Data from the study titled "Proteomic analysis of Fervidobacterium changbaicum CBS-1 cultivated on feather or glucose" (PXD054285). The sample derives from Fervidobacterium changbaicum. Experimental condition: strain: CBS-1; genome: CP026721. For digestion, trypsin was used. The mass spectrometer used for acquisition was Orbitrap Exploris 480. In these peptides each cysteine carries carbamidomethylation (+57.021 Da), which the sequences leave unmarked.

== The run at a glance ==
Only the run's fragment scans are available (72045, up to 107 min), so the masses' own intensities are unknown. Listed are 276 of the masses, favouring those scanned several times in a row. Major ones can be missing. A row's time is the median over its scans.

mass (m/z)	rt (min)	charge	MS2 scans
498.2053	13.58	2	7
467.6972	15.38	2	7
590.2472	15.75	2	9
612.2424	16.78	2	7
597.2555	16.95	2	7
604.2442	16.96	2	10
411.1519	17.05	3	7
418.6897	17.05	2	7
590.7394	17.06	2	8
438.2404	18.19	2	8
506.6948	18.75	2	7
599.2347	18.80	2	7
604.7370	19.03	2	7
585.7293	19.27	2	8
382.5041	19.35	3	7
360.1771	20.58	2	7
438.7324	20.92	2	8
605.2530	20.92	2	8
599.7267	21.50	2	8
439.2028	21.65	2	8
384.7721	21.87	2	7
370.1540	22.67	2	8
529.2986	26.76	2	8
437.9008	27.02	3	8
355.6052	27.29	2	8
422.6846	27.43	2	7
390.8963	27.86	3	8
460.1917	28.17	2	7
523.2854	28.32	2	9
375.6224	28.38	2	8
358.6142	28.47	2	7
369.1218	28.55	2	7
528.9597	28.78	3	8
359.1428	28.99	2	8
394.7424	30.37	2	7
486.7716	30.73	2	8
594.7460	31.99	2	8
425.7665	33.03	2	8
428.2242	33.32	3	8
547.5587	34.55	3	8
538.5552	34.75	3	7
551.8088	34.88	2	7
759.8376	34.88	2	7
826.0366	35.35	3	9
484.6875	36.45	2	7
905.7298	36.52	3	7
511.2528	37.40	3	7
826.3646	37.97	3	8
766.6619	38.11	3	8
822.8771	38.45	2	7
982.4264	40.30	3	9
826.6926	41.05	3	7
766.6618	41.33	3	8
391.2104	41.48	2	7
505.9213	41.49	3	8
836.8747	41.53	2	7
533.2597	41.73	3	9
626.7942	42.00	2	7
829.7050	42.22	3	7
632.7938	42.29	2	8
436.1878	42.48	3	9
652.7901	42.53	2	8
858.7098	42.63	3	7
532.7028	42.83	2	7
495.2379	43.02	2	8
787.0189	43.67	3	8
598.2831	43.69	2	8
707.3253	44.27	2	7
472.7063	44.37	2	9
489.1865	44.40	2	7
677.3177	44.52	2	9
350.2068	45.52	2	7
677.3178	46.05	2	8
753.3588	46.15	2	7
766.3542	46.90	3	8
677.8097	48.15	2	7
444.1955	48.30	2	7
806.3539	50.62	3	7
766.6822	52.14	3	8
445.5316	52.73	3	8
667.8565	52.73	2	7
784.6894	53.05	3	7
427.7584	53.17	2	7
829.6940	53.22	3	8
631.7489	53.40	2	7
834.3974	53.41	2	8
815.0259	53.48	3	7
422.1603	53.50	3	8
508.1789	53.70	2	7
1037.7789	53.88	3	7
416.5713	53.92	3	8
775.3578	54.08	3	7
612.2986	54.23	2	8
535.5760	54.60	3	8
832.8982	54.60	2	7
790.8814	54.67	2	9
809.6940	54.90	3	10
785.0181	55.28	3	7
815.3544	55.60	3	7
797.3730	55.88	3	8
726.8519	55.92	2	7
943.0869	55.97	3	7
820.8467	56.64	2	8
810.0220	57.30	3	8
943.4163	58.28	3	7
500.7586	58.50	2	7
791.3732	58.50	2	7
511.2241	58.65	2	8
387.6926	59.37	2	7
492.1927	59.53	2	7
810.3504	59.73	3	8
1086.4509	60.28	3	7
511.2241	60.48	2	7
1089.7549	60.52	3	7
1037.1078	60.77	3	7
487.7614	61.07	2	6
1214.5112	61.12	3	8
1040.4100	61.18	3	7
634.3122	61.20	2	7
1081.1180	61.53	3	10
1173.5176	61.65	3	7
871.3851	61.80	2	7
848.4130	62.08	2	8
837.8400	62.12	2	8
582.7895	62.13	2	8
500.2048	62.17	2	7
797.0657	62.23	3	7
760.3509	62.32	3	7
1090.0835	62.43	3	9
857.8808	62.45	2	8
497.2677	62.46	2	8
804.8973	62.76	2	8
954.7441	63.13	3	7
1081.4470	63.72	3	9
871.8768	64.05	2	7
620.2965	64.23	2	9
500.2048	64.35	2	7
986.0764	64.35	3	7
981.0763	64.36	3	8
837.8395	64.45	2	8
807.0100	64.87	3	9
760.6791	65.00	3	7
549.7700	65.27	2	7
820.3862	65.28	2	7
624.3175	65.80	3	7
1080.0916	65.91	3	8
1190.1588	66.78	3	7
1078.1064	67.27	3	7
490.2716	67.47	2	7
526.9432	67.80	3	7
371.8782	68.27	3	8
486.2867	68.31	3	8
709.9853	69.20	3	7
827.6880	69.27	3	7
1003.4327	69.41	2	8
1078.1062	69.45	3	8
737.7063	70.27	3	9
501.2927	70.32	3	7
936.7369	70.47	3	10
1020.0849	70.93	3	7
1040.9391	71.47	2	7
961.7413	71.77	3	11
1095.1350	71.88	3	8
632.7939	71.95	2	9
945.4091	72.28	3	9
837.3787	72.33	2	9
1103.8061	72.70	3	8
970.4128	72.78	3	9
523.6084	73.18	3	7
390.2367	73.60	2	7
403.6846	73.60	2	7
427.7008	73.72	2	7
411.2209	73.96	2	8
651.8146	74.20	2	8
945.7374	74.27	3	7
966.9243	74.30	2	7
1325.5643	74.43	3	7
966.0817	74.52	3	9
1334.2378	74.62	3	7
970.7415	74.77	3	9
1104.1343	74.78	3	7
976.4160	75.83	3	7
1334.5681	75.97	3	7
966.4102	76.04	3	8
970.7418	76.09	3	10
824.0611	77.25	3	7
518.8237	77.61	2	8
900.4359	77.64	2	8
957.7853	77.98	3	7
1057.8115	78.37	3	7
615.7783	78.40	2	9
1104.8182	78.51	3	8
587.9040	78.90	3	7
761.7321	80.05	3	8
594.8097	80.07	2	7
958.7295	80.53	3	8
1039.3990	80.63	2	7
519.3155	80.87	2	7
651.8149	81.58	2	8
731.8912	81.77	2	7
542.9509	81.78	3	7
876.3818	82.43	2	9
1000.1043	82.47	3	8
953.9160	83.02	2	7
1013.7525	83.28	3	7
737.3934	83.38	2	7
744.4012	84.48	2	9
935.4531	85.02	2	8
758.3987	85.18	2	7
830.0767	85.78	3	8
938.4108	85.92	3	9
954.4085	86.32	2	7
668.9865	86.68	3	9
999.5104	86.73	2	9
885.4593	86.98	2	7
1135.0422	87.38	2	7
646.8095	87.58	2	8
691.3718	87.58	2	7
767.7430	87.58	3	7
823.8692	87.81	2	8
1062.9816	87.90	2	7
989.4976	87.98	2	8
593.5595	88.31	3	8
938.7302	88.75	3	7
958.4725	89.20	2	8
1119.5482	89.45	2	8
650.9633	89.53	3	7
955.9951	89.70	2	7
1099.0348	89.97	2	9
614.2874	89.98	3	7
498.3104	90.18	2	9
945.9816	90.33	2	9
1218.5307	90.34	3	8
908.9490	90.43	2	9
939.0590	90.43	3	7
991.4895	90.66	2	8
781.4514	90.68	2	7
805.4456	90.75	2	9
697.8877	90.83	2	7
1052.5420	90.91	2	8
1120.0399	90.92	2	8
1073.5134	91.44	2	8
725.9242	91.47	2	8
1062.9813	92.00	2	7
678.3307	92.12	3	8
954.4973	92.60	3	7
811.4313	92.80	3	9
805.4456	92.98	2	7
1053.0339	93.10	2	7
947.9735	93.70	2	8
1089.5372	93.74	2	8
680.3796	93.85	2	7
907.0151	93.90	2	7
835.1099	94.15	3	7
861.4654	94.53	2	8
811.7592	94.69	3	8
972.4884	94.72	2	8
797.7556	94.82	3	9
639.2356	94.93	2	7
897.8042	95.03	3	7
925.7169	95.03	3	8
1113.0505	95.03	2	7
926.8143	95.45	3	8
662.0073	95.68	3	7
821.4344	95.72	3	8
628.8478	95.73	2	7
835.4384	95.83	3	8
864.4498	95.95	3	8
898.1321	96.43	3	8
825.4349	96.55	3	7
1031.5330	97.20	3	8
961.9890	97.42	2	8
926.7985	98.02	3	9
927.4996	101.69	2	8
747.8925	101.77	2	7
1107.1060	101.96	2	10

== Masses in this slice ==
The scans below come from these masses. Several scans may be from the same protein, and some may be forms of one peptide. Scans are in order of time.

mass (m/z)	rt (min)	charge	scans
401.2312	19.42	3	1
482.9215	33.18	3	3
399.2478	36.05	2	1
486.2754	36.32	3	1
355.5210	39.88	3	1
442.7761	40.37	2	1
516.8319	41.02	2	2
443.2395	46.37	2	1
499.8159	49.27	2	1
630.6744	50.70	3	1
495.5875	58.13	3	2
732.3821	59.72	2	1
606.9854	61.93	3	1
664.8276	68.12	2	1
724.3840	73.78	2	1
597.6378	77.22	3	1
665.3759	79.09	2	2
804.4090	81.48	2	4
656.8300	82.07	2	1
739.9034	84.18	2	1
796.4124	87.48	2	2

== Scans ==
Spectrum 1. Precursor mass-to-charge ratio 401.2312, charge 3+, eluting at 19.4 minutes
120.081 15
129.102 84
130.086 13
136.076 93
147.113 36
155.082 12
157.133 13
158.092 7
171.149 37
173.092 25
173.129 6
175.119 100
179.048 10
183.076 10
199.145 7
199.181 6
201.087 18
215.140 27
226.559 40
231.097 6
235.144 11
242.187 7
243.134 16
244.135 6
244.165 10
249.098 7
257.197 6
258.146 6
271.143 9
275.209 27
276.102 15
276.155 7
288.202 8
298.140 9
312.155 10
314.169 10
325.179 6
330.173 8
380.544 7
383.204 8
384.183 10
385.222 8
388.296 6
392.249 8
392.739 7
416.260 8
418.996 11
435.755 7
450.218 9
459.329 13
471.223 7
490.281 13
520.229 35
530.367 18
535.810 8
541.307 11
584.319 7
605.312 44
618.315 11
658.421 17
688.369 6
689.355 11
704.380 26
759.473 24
Labelled peaks: y1-H2O 129.102 | y1 147.113 | a2 215.140 | y2 275.209 | y8 759.473 | y5 530.367 | y7 658.421 | b2 243.134 | y1-NH3 130.086 | y4 459.329 | b3 314.169 | y9-H2O 2+ 435.755 | y3 388.296 | y2-H2O 257.197
ID: IEAETGAAAIKK, almost certain

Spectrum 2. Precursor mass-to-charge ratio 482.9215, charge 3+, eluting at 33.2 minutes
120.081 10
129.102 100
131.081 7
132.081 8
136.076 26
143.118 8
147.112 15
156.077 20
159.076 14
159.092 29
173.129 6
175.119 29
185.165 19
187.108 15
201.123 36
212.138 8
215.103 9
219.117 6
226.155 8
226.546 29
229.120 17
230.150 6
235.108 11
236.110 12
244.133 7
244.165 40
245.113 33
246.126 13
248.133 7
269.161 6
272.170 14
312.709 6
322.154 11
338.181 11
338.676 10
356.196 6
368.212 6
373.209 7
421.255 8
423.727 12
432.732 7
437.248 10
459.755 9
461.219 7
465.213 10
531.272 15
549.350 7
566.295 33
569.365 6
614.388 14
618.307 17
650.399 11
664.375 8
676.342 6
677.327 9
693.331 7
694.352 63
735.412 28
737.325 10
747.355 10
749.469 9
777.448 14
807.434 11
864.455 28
Labelled peaks: y2 245.113 | a2 185.165 | y4-NH3 2+ 229.120 | y6 618.307 | y3 2+ 187.108 | y5 531.272 | y7 747.355 | y3 373.209 | b5 569.365
ID: IVKDLMESGTKPE, more likely than not

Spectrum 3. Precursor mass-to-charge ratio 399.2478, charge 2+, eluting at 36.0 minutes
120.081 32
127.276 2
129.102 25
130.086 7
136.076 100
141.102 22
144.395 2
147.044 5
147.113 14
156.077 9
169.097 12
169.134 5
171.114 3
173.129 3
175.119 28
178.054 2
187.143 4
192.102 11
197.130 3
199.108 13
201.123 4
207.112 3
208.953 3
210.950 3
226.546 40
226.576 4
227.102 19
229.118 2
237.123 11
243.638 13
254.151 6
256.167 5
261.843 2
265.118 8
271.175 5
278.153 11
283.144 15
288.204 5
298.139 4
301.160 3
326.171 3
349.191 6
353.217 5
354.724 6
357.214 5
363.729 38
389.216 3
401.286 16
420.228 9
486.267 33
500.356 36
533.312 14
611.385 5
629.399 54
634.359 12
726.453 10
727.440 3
Labelled peaks: y5 629.399 | y6 2+ 363.729 | y4 500.356 | y1 175.119 | a2 141.102 | y3 401.286 | b2 169.097 | y6 726.453 | y6-H2O 2+ 354.724 | y5-H2O 611.385 | y2 288.204 | y2-NH3 271.175 | b3 298.139 | internal PEV 326.171
ID: APEVIIR, almost certain

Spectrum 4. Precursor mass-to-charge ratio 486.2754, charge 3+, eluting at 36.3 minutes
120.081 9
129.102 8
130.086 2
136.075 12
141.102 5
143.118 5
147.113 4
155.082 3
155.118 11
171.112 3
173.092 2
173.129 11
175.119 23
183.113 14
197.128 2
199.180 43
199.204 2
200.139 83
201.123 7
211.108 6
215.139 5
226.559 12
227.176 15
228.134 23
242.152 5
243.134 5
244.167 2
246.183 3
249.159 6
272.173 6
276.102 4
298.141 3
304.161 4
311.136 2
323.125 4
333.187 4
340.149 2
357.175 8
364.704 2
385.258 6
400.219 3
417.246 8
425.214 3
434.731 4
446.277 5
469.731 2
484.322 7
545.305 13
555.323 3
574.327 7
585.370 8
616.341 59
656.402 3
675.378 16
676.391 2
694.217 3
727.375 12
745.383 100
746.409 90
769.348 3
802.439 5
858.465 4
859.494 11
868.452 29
Labelled peaks: y1 175.119 | y5 585.370 | y4 484.322 | y2 272.173 | y3 385.258 | b5 555.323 | b4-NH3 425.214
ID: KGQQLSTETVLPR, highly likely
Apparently also in the isolation window: IIATQLSAR (2+), giving b2 227.176 | y3 333.187 | y5 574.327 | y6 675.378 | y7 746.409 | y8 859.494

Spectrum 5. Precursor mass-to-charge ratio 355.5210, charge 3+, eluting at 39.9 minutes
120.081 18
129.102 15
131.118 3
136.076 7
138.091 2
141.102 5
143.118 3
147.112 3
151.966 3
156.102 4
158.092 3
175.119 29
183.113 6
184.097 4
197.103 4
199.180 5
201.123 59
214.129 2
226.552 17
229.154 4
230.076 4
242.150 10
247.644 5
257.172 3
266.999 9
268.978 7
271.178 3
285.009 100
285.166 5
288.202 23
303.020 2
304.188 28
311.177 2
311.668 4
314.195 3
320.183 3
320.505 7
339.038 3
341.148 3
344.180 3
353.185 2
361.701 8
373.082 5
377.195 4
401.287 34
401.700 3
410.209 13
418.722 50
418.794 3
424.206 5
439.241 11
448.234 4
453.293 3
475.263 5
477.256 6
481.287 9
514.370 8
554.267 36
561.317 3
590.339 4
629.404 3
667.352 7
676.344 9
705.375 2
Labelled peaks: a2 201.123 | y6 2+ 418.722 | y1 175.119 | y4 2+ 304.188 | y6-NH3 2+ 410.209 | y5 2+ 361.701 | Y immonium 136.076 | y3-NH3 477.256 | y7 2+ 475.263 | y3 2+ 247.644 | y4-NH3 590.339 | y2-NH3 314.195 | y1-NH3 158.092 | y5-NH3 2+ 353.185
ID: DLNDLYRR, almost certain

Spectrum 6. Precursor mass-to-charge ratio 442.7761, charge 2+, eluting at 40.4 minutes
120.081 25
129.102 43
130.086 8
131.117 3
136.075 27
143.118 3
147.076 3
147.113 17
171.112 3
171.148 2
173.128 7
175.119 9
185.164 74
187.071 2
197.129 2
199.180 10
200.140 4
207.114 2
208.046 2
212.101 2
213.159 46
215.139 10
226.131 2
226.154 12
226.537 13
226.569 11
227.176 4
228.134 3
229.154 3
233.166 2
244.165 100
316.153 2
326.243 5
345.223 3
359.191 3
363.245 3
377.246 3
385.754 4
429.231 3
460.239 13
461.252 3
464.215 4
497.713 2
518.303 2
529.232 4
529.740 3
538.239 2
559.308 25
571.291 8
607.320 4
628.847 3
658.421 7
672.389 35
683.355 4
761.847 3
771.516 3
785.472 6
Labelled peaks: y2 244.165 | a2 185.164 | b2 213.159 | y1-H2O 129.102 | y6 672.389 | y5 559.308 | y1 147.113 | y4 460.239 | y2-H2O 226.154 | internal LI-CO 199.180 | y1-NH3 130.086 | y7 785.472 | b3 326.243 | internal LI 227.176 | y3 359.191 | internal IVTD 429.231
ID: VLIVTDPK, almost certain

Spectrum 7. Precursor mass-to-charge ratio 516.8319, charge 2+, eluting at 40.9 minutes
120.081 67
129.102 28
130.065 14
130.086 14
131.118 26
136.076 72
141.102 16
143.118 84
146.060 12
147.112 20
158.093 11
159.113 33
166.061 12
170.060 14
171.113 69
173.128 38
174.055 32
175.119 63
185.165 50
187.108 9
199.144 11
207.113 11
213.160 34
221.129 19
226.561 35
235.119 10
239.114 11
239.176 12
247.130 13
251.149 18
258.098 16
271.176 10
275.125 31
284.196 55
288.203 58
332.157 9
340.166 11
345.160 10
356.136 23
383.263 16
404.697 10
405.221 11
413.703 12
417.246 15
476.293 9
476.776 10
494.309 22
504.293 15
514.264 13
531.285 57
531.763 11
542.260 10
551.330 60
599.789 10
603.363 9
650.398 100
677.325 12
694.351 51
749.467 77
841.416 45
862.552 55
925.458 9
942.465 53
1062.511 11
Labelled peaks: y6 650.398 | a2 143.118 | y7 749.467 | b2 171.113 | y5 551.330 | y8 862.552 | b3 284.196 | y1-H2O 129.102 | y4 494.309 | y1 147.112 | b4 383.263 | y1-NH3 130.086 | internal GPHL 405.221
ID: AVIVVGPHLK, almost certain

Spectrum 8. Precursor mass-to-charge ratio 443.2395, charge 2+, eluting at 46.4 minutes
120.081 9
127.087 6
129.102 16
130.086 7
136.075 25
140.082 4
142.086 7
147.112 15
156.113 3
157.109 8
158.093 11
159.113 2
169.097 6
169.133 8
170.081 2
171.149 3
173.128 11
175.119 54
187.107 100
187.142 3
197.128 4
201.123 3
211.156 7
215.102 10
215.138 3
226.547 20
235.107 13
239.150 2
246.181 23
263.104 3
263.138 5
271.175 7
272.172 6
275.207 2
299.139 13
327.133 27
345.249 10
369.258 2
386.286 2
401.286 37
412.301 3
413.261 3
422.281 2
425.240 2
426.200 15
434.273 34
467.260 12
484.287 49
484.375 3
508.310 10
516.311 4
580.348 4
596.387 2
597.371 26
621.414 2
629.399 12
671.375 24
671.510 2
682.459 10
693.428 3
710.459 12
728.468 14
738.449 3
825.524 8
Labelled peaks: no ion series assigned
ID: unassigned
A peptide near this m/z would explain some peaks: RVLDILR (2+), giving y1 175.119 | b3 369.258 | y3 401.286 | b4 484.287 | y4 516.311 | b5 597.371 | y5 629.399 | b6 710.459 | y6 728.468

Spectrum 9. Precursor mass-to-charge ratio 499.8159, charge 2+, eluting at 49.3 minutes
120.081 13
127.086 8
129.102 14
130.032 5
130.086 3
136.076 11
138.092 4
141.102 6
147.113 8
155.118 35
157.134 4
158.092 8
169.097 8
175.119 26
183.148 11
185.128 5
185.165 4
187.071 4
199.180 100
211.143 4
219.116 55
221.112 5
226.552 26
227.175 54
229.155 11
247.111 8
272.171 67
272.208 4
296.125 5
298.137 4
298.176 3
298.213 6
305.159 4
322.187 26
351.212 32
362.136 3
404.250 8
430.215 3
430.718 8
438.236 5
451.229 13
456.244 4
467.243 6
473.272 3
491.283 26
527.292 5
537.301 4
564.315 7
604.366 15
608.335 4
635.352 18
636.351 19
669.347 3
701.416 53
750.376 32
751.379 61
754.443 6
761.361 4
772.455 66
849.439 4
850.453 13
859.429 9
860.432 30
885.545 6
Labelled peaks: a2 199.180 | y8 772.455 | b2 227.175 | y7 701.416 | y7 2+ 351.212 | y5 491.283 | y6 604.366 | y1-H2O 129.102 | y2-NH3 229.155 | y1 147.113 | y4 404.250 | y8-H2O 754.443 | b3 298.213 | y9 885.545 | internal PISGT 456.244 | y1-NH3 130.086 | internal PIS 298.176 | y5-H2O 473.272
ID: LIAPISGTVK, almost certain
Apparently also in the isolation window: M(ox)VDAIEFR (2+), giving y1 175.119 | b2 247.111 | y2 322.187 | b3 362.136 | y3 451.229 | y4 564.315 | y5 635.352 | y6 750.376

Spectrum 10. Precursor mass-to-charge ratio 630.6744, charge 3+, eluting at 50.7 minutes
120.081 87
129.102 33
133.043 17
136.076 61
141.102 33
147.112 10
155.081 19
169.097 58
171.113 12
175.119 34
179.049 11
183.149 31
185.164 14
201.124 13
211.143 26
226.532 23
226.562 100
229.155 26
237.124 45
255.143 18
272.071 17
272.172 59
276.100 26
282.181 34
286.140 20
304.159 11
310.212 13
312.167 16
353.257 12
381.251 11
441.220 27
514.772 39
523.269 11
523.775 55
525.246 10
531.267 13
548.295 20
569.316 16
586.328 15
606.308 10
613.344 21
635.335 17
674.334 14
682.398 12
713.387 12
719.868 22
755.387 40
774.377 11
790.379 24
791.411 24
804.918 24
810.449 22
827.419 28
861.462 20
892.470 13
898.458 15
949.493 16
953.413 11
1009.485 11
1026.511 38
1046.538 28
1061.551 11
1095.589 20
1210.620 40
Labelled peaks: b2 169.097 | y10 1210.620 | y13 2+ 755.387 | y1 175.119 | b3 282.181 | a2 141.102 | y3 441.220 | y14 2+ 804.918 | y12 2+ 719.868 | y6 810.449 | internal VAD 286.140 | y9 1095.589 | y15 2+ 861.462 | y9 2+ 548.295 | y4 569.316 | internal PLV 310.212 | a4 353.257 | y5 682.398 | b4 381.251 | y2 304.159
ID: APLVADIDGEVQIKHER, almost certain

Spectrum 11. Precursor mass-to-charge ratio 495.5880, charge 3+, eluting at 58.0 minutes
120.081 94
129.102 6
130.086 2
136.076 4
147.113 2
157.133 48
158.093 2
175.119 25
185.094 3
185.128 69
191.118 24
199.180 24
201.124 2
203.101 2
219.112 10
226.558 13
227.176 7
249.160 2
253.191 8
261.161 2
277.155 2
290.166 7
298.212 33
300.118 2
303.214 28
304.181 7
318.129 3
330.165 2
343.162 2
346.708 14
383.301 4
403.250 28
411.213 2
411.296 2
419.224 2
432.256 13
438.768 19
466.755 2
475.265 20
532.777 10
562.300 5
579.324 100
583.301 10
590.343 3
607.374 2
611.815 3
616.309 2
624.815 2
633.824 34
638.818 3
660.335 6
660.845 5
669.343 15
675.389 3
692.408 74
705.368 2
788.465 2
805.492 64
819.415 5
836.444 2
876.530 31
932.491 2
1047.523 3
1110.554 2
Labelled peaks: F immonium 120.081 | y10 2+ 633.824 | y1 175.119 | a2 191.118 | y7 2+ 475.265 | y11 2+ 669.343 | y8 2+ 532.777 | b2 219.112 | y9 2+ 583.301 | y11-H2O 2+ 660.335 | y6-NH3 819.415 | Y immonium 136.076 | internal TTD 318.129 | y4-NH3 590.343 | y8-NH3 1047.523 | y7-NH3 932.491 | y7-NH3 2+ 466.755 | y10-H2O 2+ 624.815 | internal DLN 343.162 | y6 836.444 | internal TTD-H2O 300.118 | internal TDL 330.165 | y1-NH3 158.093 | y5-NH3 705.368
ID: FATTDLNDLYRR, almost certain

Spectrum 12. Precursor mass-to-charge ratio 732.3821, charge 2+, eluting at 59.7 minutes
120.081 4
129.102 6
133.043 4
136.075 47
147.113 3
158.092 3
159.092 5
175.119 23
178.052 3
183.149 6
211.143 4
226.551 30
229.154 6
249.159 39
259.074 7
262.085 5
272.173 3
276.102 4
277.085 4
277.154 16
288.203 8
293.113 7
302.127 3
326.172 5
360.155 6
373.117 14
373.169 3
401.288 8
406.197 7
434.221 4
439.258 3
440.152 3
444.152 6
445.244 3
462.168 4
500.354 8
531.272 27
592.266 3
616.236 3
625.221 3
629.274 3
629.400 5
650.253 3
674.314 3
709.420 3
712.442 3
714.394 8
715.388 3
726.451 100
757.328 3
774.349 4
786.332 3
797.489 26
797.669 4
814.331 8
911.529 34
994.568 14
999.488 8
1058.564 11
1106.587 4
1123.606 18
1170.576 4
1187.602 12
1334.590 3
Relative to scan 3, the neutral mass is about 666.27 Da heavier. The peaks in common include scan 3's y1, y2, y3, y4, y5 and y6.
Labelled peaks: y6 726.451 | Y immonium 136.075 | a2 249.159 | y8 911.529 | y7 797.489 | y1 175.119 | y10-CH4SO 1123.606 | b2 277.154 | y9-CH4SO 994.568 | y10 1187.602 | y9 1058.564 | y3 401.288 | y4 500.354 | y2 288.203 | internal YE 293.113 | b3 406.197 | internal EM(ox)-H2O 259.074 | internal M(ox)N 262.085 | internal PEV 326.172 | y5 629.400 | internal EM(ox) 277.085 | internal EM(ox)NA 462.168 | y10-NH3 1170.576 | b6-CH4SO 674.314 | b5-NH3 650.253 | y1-NH3 158.092 | y6-NH3 709.420 | internal PEVI 439.258
ID: LYEM(ox)NAPEVIIR, almost certain

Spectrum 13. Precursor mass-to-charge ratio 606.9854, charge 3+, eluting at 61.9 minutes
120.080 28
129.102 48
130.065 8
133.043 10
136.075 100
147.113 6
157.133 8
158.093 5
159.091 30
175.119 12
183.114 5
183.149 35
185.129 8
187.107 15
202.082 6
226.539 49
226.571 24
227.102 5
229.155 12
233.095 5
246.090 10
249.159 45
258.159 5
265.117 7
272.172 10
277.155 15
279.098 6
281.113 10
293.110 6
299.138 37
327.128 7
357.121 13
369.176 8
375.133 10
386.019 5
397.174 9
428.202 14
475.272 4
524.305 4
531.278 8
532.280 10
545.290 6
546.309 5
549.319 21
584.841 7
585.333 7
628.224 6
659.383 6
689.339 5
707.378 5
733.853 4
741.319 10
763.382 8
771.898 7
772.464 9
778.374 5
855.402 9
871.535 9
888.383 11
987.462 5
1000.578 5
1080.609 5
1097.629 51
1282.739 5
Labelled peaks: Y immonium 136.075 | y9 1097.629 | y1-H2O 129.102 | a2 249.159 | y9 2+ 549.319 | b2 277.155 | internal EMN-H2O 357.121 | internal EMN 375.133 | y7 871.535 | y6 772.464 | y13 2+ 771.898 | y10 2+ 584.841 | y1 147.113 | y5 659.383 | y12 2+ 707.378 | y9-NH3 1080.609 | y8 1000.578
ID: LYEMNAPEVIIRNEK, almost certain

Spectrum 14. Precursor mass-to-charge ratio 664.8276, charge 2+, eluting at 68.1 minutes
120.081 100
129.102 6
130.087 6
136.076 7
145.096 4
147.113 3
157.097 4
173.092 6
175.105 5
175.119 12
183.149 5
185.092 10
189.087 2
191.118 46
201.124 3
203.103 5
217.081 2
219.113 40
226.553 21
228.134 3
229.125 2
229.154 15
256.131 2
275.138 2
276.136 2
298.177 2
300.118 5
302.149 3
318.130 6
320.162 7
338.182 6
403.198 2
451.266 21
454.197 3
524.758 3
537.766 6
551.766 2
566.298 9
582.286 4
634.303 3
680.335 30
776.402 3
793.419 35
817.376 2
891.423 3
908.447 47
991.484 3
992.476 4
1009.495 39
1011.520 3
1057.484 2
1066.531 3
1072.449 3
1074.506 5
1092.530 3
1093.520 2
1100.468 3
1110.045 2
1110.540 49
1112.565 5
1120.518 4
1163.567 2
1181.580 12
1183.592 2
Relative to scan 11, this peptide measures about 156.10 Da lighter. Recurring here: scan 11's b2 and y1. Shifted by that mass: that scan's y6 to 680.335 (y5 here).
Labelled peaks: F immonium 120.081 | y9 1110.540 | y7 908.447 | a2 191.118 | b2 219.113 | y8 1009.495 | y6 793.419 | y5 680.335 | y3 451.266 | y1 175.119 | y10 1181.580 | internal TT-H2O 185.092 | y4 566.298 | Y immonium 136.076 | b3 320.162 | internal AT 173.092 | internal TTD 318.130 | y2 338.182 | internal TTD-H2O 300.118 | internal TT 203.103 | y10-H2O 2+ 582.286 | y8-NH3 992.476 | internal AT-CO 145.096 | y7-NH3 891.423 | b3-H2O 302.149 | y9-H2O 1092.530 | internal LN 228.134 | b4-H2O 403.198 | y10-H2O 1163.567 | internal TD-CO 189.087 | y9-NH3 1093.520 | internal TD 217.081
ID: FATTDLNDLYR, almost certain

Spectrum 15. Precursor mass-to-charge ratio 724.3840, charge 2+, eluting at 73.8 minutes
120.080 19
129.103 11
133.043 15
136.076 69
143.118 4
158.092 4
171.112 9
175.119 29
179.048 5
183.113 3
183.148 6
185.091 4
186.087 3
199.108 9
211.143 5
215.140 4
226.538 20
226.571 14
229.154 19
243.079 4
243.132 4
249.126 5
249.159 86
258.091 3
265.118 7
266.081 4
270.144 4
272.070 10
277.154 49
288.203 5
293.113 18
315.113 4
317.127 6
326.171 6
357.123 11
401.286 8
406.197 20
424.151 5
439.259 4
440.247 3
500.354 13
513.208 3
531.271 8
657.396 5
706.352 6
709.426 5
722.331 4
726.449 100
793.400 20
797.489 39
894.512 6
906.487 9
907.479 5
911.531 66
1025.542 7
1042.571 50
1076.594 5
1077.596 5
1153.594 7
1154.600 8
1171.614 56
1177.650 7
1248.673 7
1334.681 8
Against scan 12, the neutral mass is about 16.00 Da lighter. Shared peaks include that scan's b3, y1, y2, y3, y4, y6, y7 and y8. Shifted by that mass: that scan's y9 to 1042.571, y10 to 1171.614.
Labelled peaks: y6 726.449 | a2 249.159 | Y immonium 136.076 | y8 911.531 | y10 1171.614 | y9 1042.571 | b2 277.154 | y7 797.489 | y1 175.119 | b3 406.197 | internal YE 293.113 | y4 500.354 | y10-H2O isotope 1154.600 | y11 1334.681 | y3 401.286 | internal YE-CO 265.118 | y9-NH3 1025.542 | y10-H2O 1153.594 | y8-NH3 894.512 | internal PEV 326.171 | internal MNA 317.127 | y2 288.203 | y6-NH3 709.426 | internal YEM 424.151 | y1-NH3 158.092 | internal NA 186.087
ID: LYEMNAPEVIIR, almost certain
Apparently also in the isolation window: TPATGIIPYMVQR (2+), giving b2 199.108 | b3 270.144 | y6 793.400 | y7 906.487 | y9 1076.594 | y11 1248.673

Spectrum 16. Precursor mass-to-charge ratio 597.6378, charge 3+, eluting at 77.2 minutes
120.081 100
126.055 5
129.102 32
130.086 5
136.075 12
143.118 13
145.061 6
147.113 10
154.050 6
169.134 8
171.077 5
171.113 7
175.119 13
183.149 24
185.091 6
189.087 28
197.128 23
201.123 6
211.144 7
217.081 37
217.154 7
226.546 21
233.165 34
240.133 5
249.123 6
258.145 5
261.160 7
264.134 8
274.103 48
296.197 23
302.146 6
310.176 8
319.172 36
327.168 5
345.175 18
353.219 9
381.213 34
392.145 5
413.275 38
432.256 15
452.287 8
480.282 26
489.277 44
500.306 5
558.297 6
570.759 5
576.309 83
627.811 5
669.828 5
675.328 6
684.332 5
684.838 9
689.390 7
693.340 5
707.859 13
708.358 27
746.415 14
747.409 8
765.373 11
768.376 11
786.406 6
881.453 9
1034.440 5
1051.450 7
Labelled peaks: F immonium 120.081 | a2 233.165 | y1-H2O 129.102 | Y immonium 136.075 | y12 2+ 765.373 | y6 768.376 | y1 147.113 | y7 881.453 | y2 310.176 | b2 261.160 | internal FED 392.145 | y1-NH3 130.086
ID: FLFEDEKLSIEEYK isolated at M+1, about even

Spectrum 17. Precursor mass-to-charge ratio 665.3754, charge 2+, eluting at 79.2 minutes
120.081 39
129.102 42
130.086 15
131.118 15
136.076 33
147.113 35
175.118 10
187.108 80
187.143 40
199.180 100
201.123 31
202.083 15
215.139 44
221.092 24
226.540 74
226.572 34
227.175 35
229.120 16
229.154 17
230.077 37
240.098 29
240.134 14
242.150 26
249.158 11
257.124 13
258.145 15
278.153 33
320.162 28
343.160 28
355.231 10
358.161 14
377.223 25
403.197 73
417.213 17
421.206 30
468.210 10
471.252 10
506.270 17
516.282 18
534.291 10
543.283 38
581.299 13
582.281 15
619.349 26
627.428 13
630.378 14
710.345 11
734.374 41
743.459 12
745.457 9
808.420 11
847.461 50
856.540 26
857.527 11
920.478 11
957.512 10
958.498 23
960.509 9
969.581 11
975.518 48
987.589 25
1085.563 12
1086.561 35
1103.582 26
Labelled peaks: a2 199.180 | y7 847.461 | y8 975.518 | y1-H2O 129.102 | y6 734.374 | y9-H2O 2+ 543.283 | y9-NH3 1086.561 | y1 147.113 | b2 227.175 | y2 278.153 | y5 619.349 | y9 1103.582 | y3 377.223 | y8-NH3 958.498 | y4 506.270 | y1-NH3 130.086 | internal DLE 358.161 | y9-H2O 1085.563 | b3 355.231 | y8-H2O 957.512
ID: LLQQLDLEVMK, almost certain

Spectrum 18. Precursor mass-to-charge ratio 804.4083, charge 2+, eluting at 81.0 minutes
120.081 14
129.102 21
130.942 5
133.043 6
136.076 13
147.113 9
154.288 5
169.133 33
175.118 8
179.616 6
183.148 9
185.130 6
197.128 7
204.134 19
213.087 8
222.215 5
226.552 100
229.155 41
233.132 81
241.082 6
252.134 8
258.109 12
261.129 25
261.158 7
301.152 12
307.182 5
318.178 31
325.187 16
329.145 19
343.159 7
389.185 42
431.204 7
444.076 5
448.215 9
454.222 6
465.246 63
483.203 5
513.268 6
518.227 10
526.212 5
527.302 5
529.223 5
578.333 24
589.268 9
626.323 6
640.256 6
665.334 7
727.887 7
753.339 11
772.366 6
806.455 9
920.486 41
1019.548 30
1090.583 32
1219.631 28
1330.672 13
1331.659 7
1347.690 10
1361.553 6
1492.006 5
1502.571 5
Labelled peaks: a2 233.132 | y4 465.246 | b3 389.185 | y8 920.486 | y10 1090.583 | y3 318.178 | y9 1019.548 | y11 1219.631 | b2 261.129 | y5 578.333 | y1-H2O 129.102 | y2 204.134 | internal QEA 329.145 | b3-CH4SO 325.187 | F immonium 120.081 | y12-NH3 1330.672 | internal QE 258.109 | y3-NH3 301.152 | b4 518.227 | y12 1347.690 | y1 147.113 | b5 589.268 | y4-NH3 448.215 | internal DNL 343.159 | b2-CH4SO 197.128 | internal IF 261.158
ID: M(ox)LQEAVDNLIFNGK, almost certain

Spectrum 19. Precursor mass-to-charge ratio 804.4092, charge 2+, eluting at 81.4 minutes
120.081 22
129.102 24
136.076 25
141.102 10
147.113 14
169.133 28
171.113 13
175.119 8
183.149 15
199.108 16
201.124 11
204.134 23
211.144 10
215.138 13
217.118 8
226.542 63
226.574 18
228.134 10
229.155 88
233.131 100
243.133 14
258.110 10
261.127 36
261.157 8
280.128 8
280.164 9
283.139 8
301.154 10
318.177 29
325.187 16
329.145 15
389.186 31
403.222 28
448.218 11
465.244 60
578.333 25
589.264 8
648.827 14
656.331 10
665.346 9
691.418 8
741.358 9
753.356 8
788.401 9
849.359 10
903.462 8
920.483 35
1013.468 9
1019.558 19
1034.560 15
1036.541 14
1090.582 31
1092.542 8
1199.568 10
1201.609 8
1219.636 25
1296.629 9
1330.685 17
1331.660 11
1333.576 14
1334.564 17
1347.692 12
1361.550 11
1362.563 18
The same precursor as scan 18 and at about the same time. Shared peaks include that scan's y3, y4, y5, y8, y9, y10, y11 and y12.
Labelled peaks: a2 233.131 | y4 465.244 | b2 261.127 | y8 920.483 | b3 389.186 | y10 1090.582 | y3 318.177 | y5 578.333 | y11 1219.636 | y1-H2O 129.102 | y2 204.134 | F immonium 120.081 | y9 1019.558 | b3-CH4SO 325.187 | internal QEA 329.145 | y1 147.113 | internal AV 171.113 | y12 1347.692 | y4-NH3 448.218 | y3-NH3 301.154 | internal QE 258.110 | internal NL 228.134 | y12-H2O 2+ 665.346 | b9-NH3 1013.468 | b5 589.264 | y11-H2O 1201.609 | y6 691.418 | y8-NH3 903.462
ID: M(ox)LQEAVDNLIFNGK, almost certain

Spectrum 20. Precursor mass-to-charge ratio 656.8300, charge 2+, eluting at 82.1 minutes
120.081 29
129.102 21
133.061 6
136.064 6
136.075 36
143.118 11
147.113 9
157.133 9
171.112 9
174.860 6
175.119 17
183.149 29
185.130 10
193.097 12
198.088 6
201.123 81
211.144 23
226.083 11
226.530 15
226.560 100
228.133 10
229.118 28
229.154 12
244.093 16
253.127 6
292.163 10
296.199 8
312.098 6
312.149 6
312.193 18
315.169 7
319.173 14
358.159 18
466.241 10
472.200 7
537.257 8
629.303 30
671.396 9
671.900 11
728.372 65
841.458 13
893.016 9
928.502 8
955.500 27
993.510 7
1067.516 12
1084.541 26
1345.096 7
Labelled peaks: a2 201.123 | y6 728.372 | Y immonium 136.075 | y5 629.303 | F immonium 120.081 | b2 229.118 | y8 955.500 | y9 1084.541 | b3 358.159 | y1 175.119 | internal EN 244.093 | y3 319.173 | y7 841.458 | y9-NH3 1067.516 | internal EN-H2O 226.083 | y4 466.241 | internal NI 228.133 | b4 472.200
ID: DIENIVYFGSR, almost certain

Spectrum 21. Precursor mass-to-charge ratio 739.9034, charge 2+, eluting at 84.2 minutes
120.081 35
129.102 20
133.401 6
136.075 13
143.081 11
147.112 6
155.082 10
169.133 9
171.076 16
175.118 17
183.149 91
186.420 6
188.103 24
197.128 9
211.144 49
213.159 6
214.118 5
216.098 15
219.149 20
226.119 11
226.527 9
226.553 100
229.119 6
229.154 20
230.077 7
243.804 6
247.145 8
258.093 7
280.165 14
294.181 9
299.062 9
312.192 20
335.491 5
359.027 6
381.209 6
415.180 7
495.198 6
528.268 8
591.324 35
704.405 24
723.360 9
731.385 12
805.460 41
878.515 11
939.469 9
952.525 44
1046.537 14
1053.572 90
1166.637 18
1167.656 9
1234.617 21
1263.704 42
Labelled peaks: internal PI-CO 183.149 | y9 1053.572 | internal PI 211.144 | y8 952.525 | y11 1263.704 | y7 805.460 | y5 591.324 | F immonium 120.081 | y6 704.405 | a2 188.103 | internal TPI 312.192 | y10 1166.637 | y1 175.118 | b2 216.098 | Y immonium 136.075 | p-NH3 2+ 731.385 | internal TPI-H2O 294.181
ID: NTPITFTLPYGVR, almost certain

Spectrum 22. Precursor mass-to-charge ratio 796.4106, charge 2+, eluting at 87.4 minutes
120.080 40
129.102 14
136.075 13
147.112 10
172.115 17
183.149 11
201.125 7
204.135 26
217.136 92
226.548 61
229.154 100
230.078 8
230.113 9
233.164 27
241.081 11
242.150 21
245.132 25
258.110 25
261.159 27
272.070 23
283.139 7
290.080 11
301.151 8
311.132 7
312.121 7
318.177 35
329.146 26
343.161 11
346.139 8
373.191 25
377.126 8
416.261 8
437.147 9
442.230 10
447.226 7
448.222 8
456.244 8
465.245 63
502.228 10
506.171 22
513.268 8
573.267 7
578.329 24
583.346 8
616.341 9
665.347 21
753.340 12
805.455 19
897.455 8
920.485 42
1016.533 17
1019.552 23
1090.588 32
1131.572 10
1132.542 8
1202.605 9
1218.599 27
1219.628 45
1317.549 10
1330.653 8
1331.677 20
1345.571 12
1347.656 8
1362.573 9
Against scan 18, this peptide measures about 16.00 Da lighter. Shared peaks include scan 18's y2, y3, y4, y5, y8, y9, y10 and y11. Moved by the same mass: scan 18's b2 to 245.132, b3 to 373.191, b4 to 502.228, b5 to 573.267.
Labelled peaks: a2 217.136 | y4 465.245 | y11 1219.628 | y8 920.485 | F immonium 120.080 | y3 318.177 | y10 1090.588 | internal IF-CO 233.164 | internal IF 261.159 | internal QEA 329.146 | y2 204.135 | internal QE 258.110 | b3 373.191 | b2 245.132 | y5 578.329 | y9 1019.552 | y12-H2O 2+ 665.347 | internal LQ 242.150 | y7 805.455 | y1-H2O 129.102 | internal DNL 343.161 | y1 147.112 | internal LQEA 442.230 | b4 502.228 | internal QE-CO 230.113 | y11-NH3 1202.605 | y4-NH3 448.222 | internal DN 230.078 | internal DNLI 456.244 | y3-NH3 301.151 | y12-NH3 1330.653 | internal QEA-H2O 311.132 | b5 573.267
ID: MLQEAVDNLIFNGK, almost certain

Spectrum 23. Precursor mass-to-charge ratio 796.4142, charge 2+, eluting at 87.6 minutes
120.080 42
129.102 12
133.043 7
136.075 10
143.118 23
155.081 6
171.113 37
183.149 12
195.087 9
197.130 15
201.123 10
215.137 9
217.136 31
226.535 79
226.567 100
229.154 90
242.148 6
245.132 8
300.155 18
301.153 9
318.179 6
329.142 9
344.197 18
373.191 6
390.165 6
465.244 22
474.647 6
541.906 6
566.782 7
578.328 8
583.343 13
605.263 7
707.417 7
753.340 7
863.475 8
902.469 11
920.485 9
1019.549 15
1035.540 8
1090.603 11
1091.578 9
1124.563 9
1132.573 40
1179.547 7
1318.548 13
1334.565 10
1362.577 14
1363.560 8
Same precursor as scan 22 and at about the same time. The peaks in common include scan 22's b2, b3, y3, y4, y5, y8, y9 and y10.
Labelled peaks: F immonium 120.080 | a2 217.136 | y4 465.244 | internal EAV 300.155 | y9 1019.549 | y1-H2O 129.102 | y8-H2O 902.469 | y10 1090.603 | y8 920.485 | y3-NH3 301.153 | b2 245.132 | y5 578.328 | y3 318.179 | b3 373.191
ID: MLQEAVDNLIFNGK, almost certain

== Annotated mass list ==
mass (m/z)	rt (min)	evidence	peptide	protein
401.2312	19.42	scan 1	IEAETGAAAIKK	rpoC
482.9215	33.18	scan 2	IVKDLMESGTKPE (uncertain)	rpoC, if the peptide is right
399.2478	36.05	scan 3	APEVIIR	rpoC
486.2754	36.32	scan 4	KGQQLSTETVLPR	rpoC
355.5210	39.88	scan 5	DLNDLYRR	rpoC
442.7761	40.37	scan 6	VLIVTDPK	rpoC
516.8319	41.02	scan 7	AVIVVGPHLK	rpoC
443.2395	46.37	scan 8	unknown	-
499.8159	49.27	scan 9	LIAPISGTVK	rpoC
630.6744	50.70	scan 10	APLVADIDGEVQIKHER	rpoC
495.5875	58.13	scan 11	FATTDLNDLYRR	rpoC
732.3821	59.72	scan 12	LYEM(ox)NAPEVIIR	rpoC
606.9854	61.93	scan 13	LYEMNAPEVIIRNEK	rpoC
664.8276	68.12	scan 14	FATTDLNDLYR	rpoC
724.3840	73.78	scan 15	LYEMNAPEVIIR	rpoC
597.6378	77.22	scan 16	FLFEDEKLSIEEYK isolated at M+1 (uncertain)	rpoC, if the peptide is right
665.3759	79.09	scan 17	LLQQLDLEVMK	rpoC
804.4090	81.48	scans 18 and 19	M(ox)LQEAVDNLIFNGK	rpoC
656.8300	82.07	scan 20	DIENIVYFGSR	rpoC
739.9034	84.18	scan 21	NTPITFTLPYGVR	rpoC
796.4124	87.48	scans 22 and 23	MLQEAVDNLIFNGK	rpoC

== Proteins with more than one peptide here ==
- Scans 1, 3, 4, 5, 6, 7, 9, 10, 11, 12, 13, 14, 15, 17, 18, 19, 20, 21, 22 and 23: 16 peptides of DNA-directed RNA polymerase subunit beta' (rpoC, A0ABX5QT54). These scans cover residues 126-136, 142-149, 186-202, 280-292, 303-325, 458-480, 543-554, 565-579, 581-594 and 636-645 of its 1650 residues. Scans 2 and 16 may belong here too.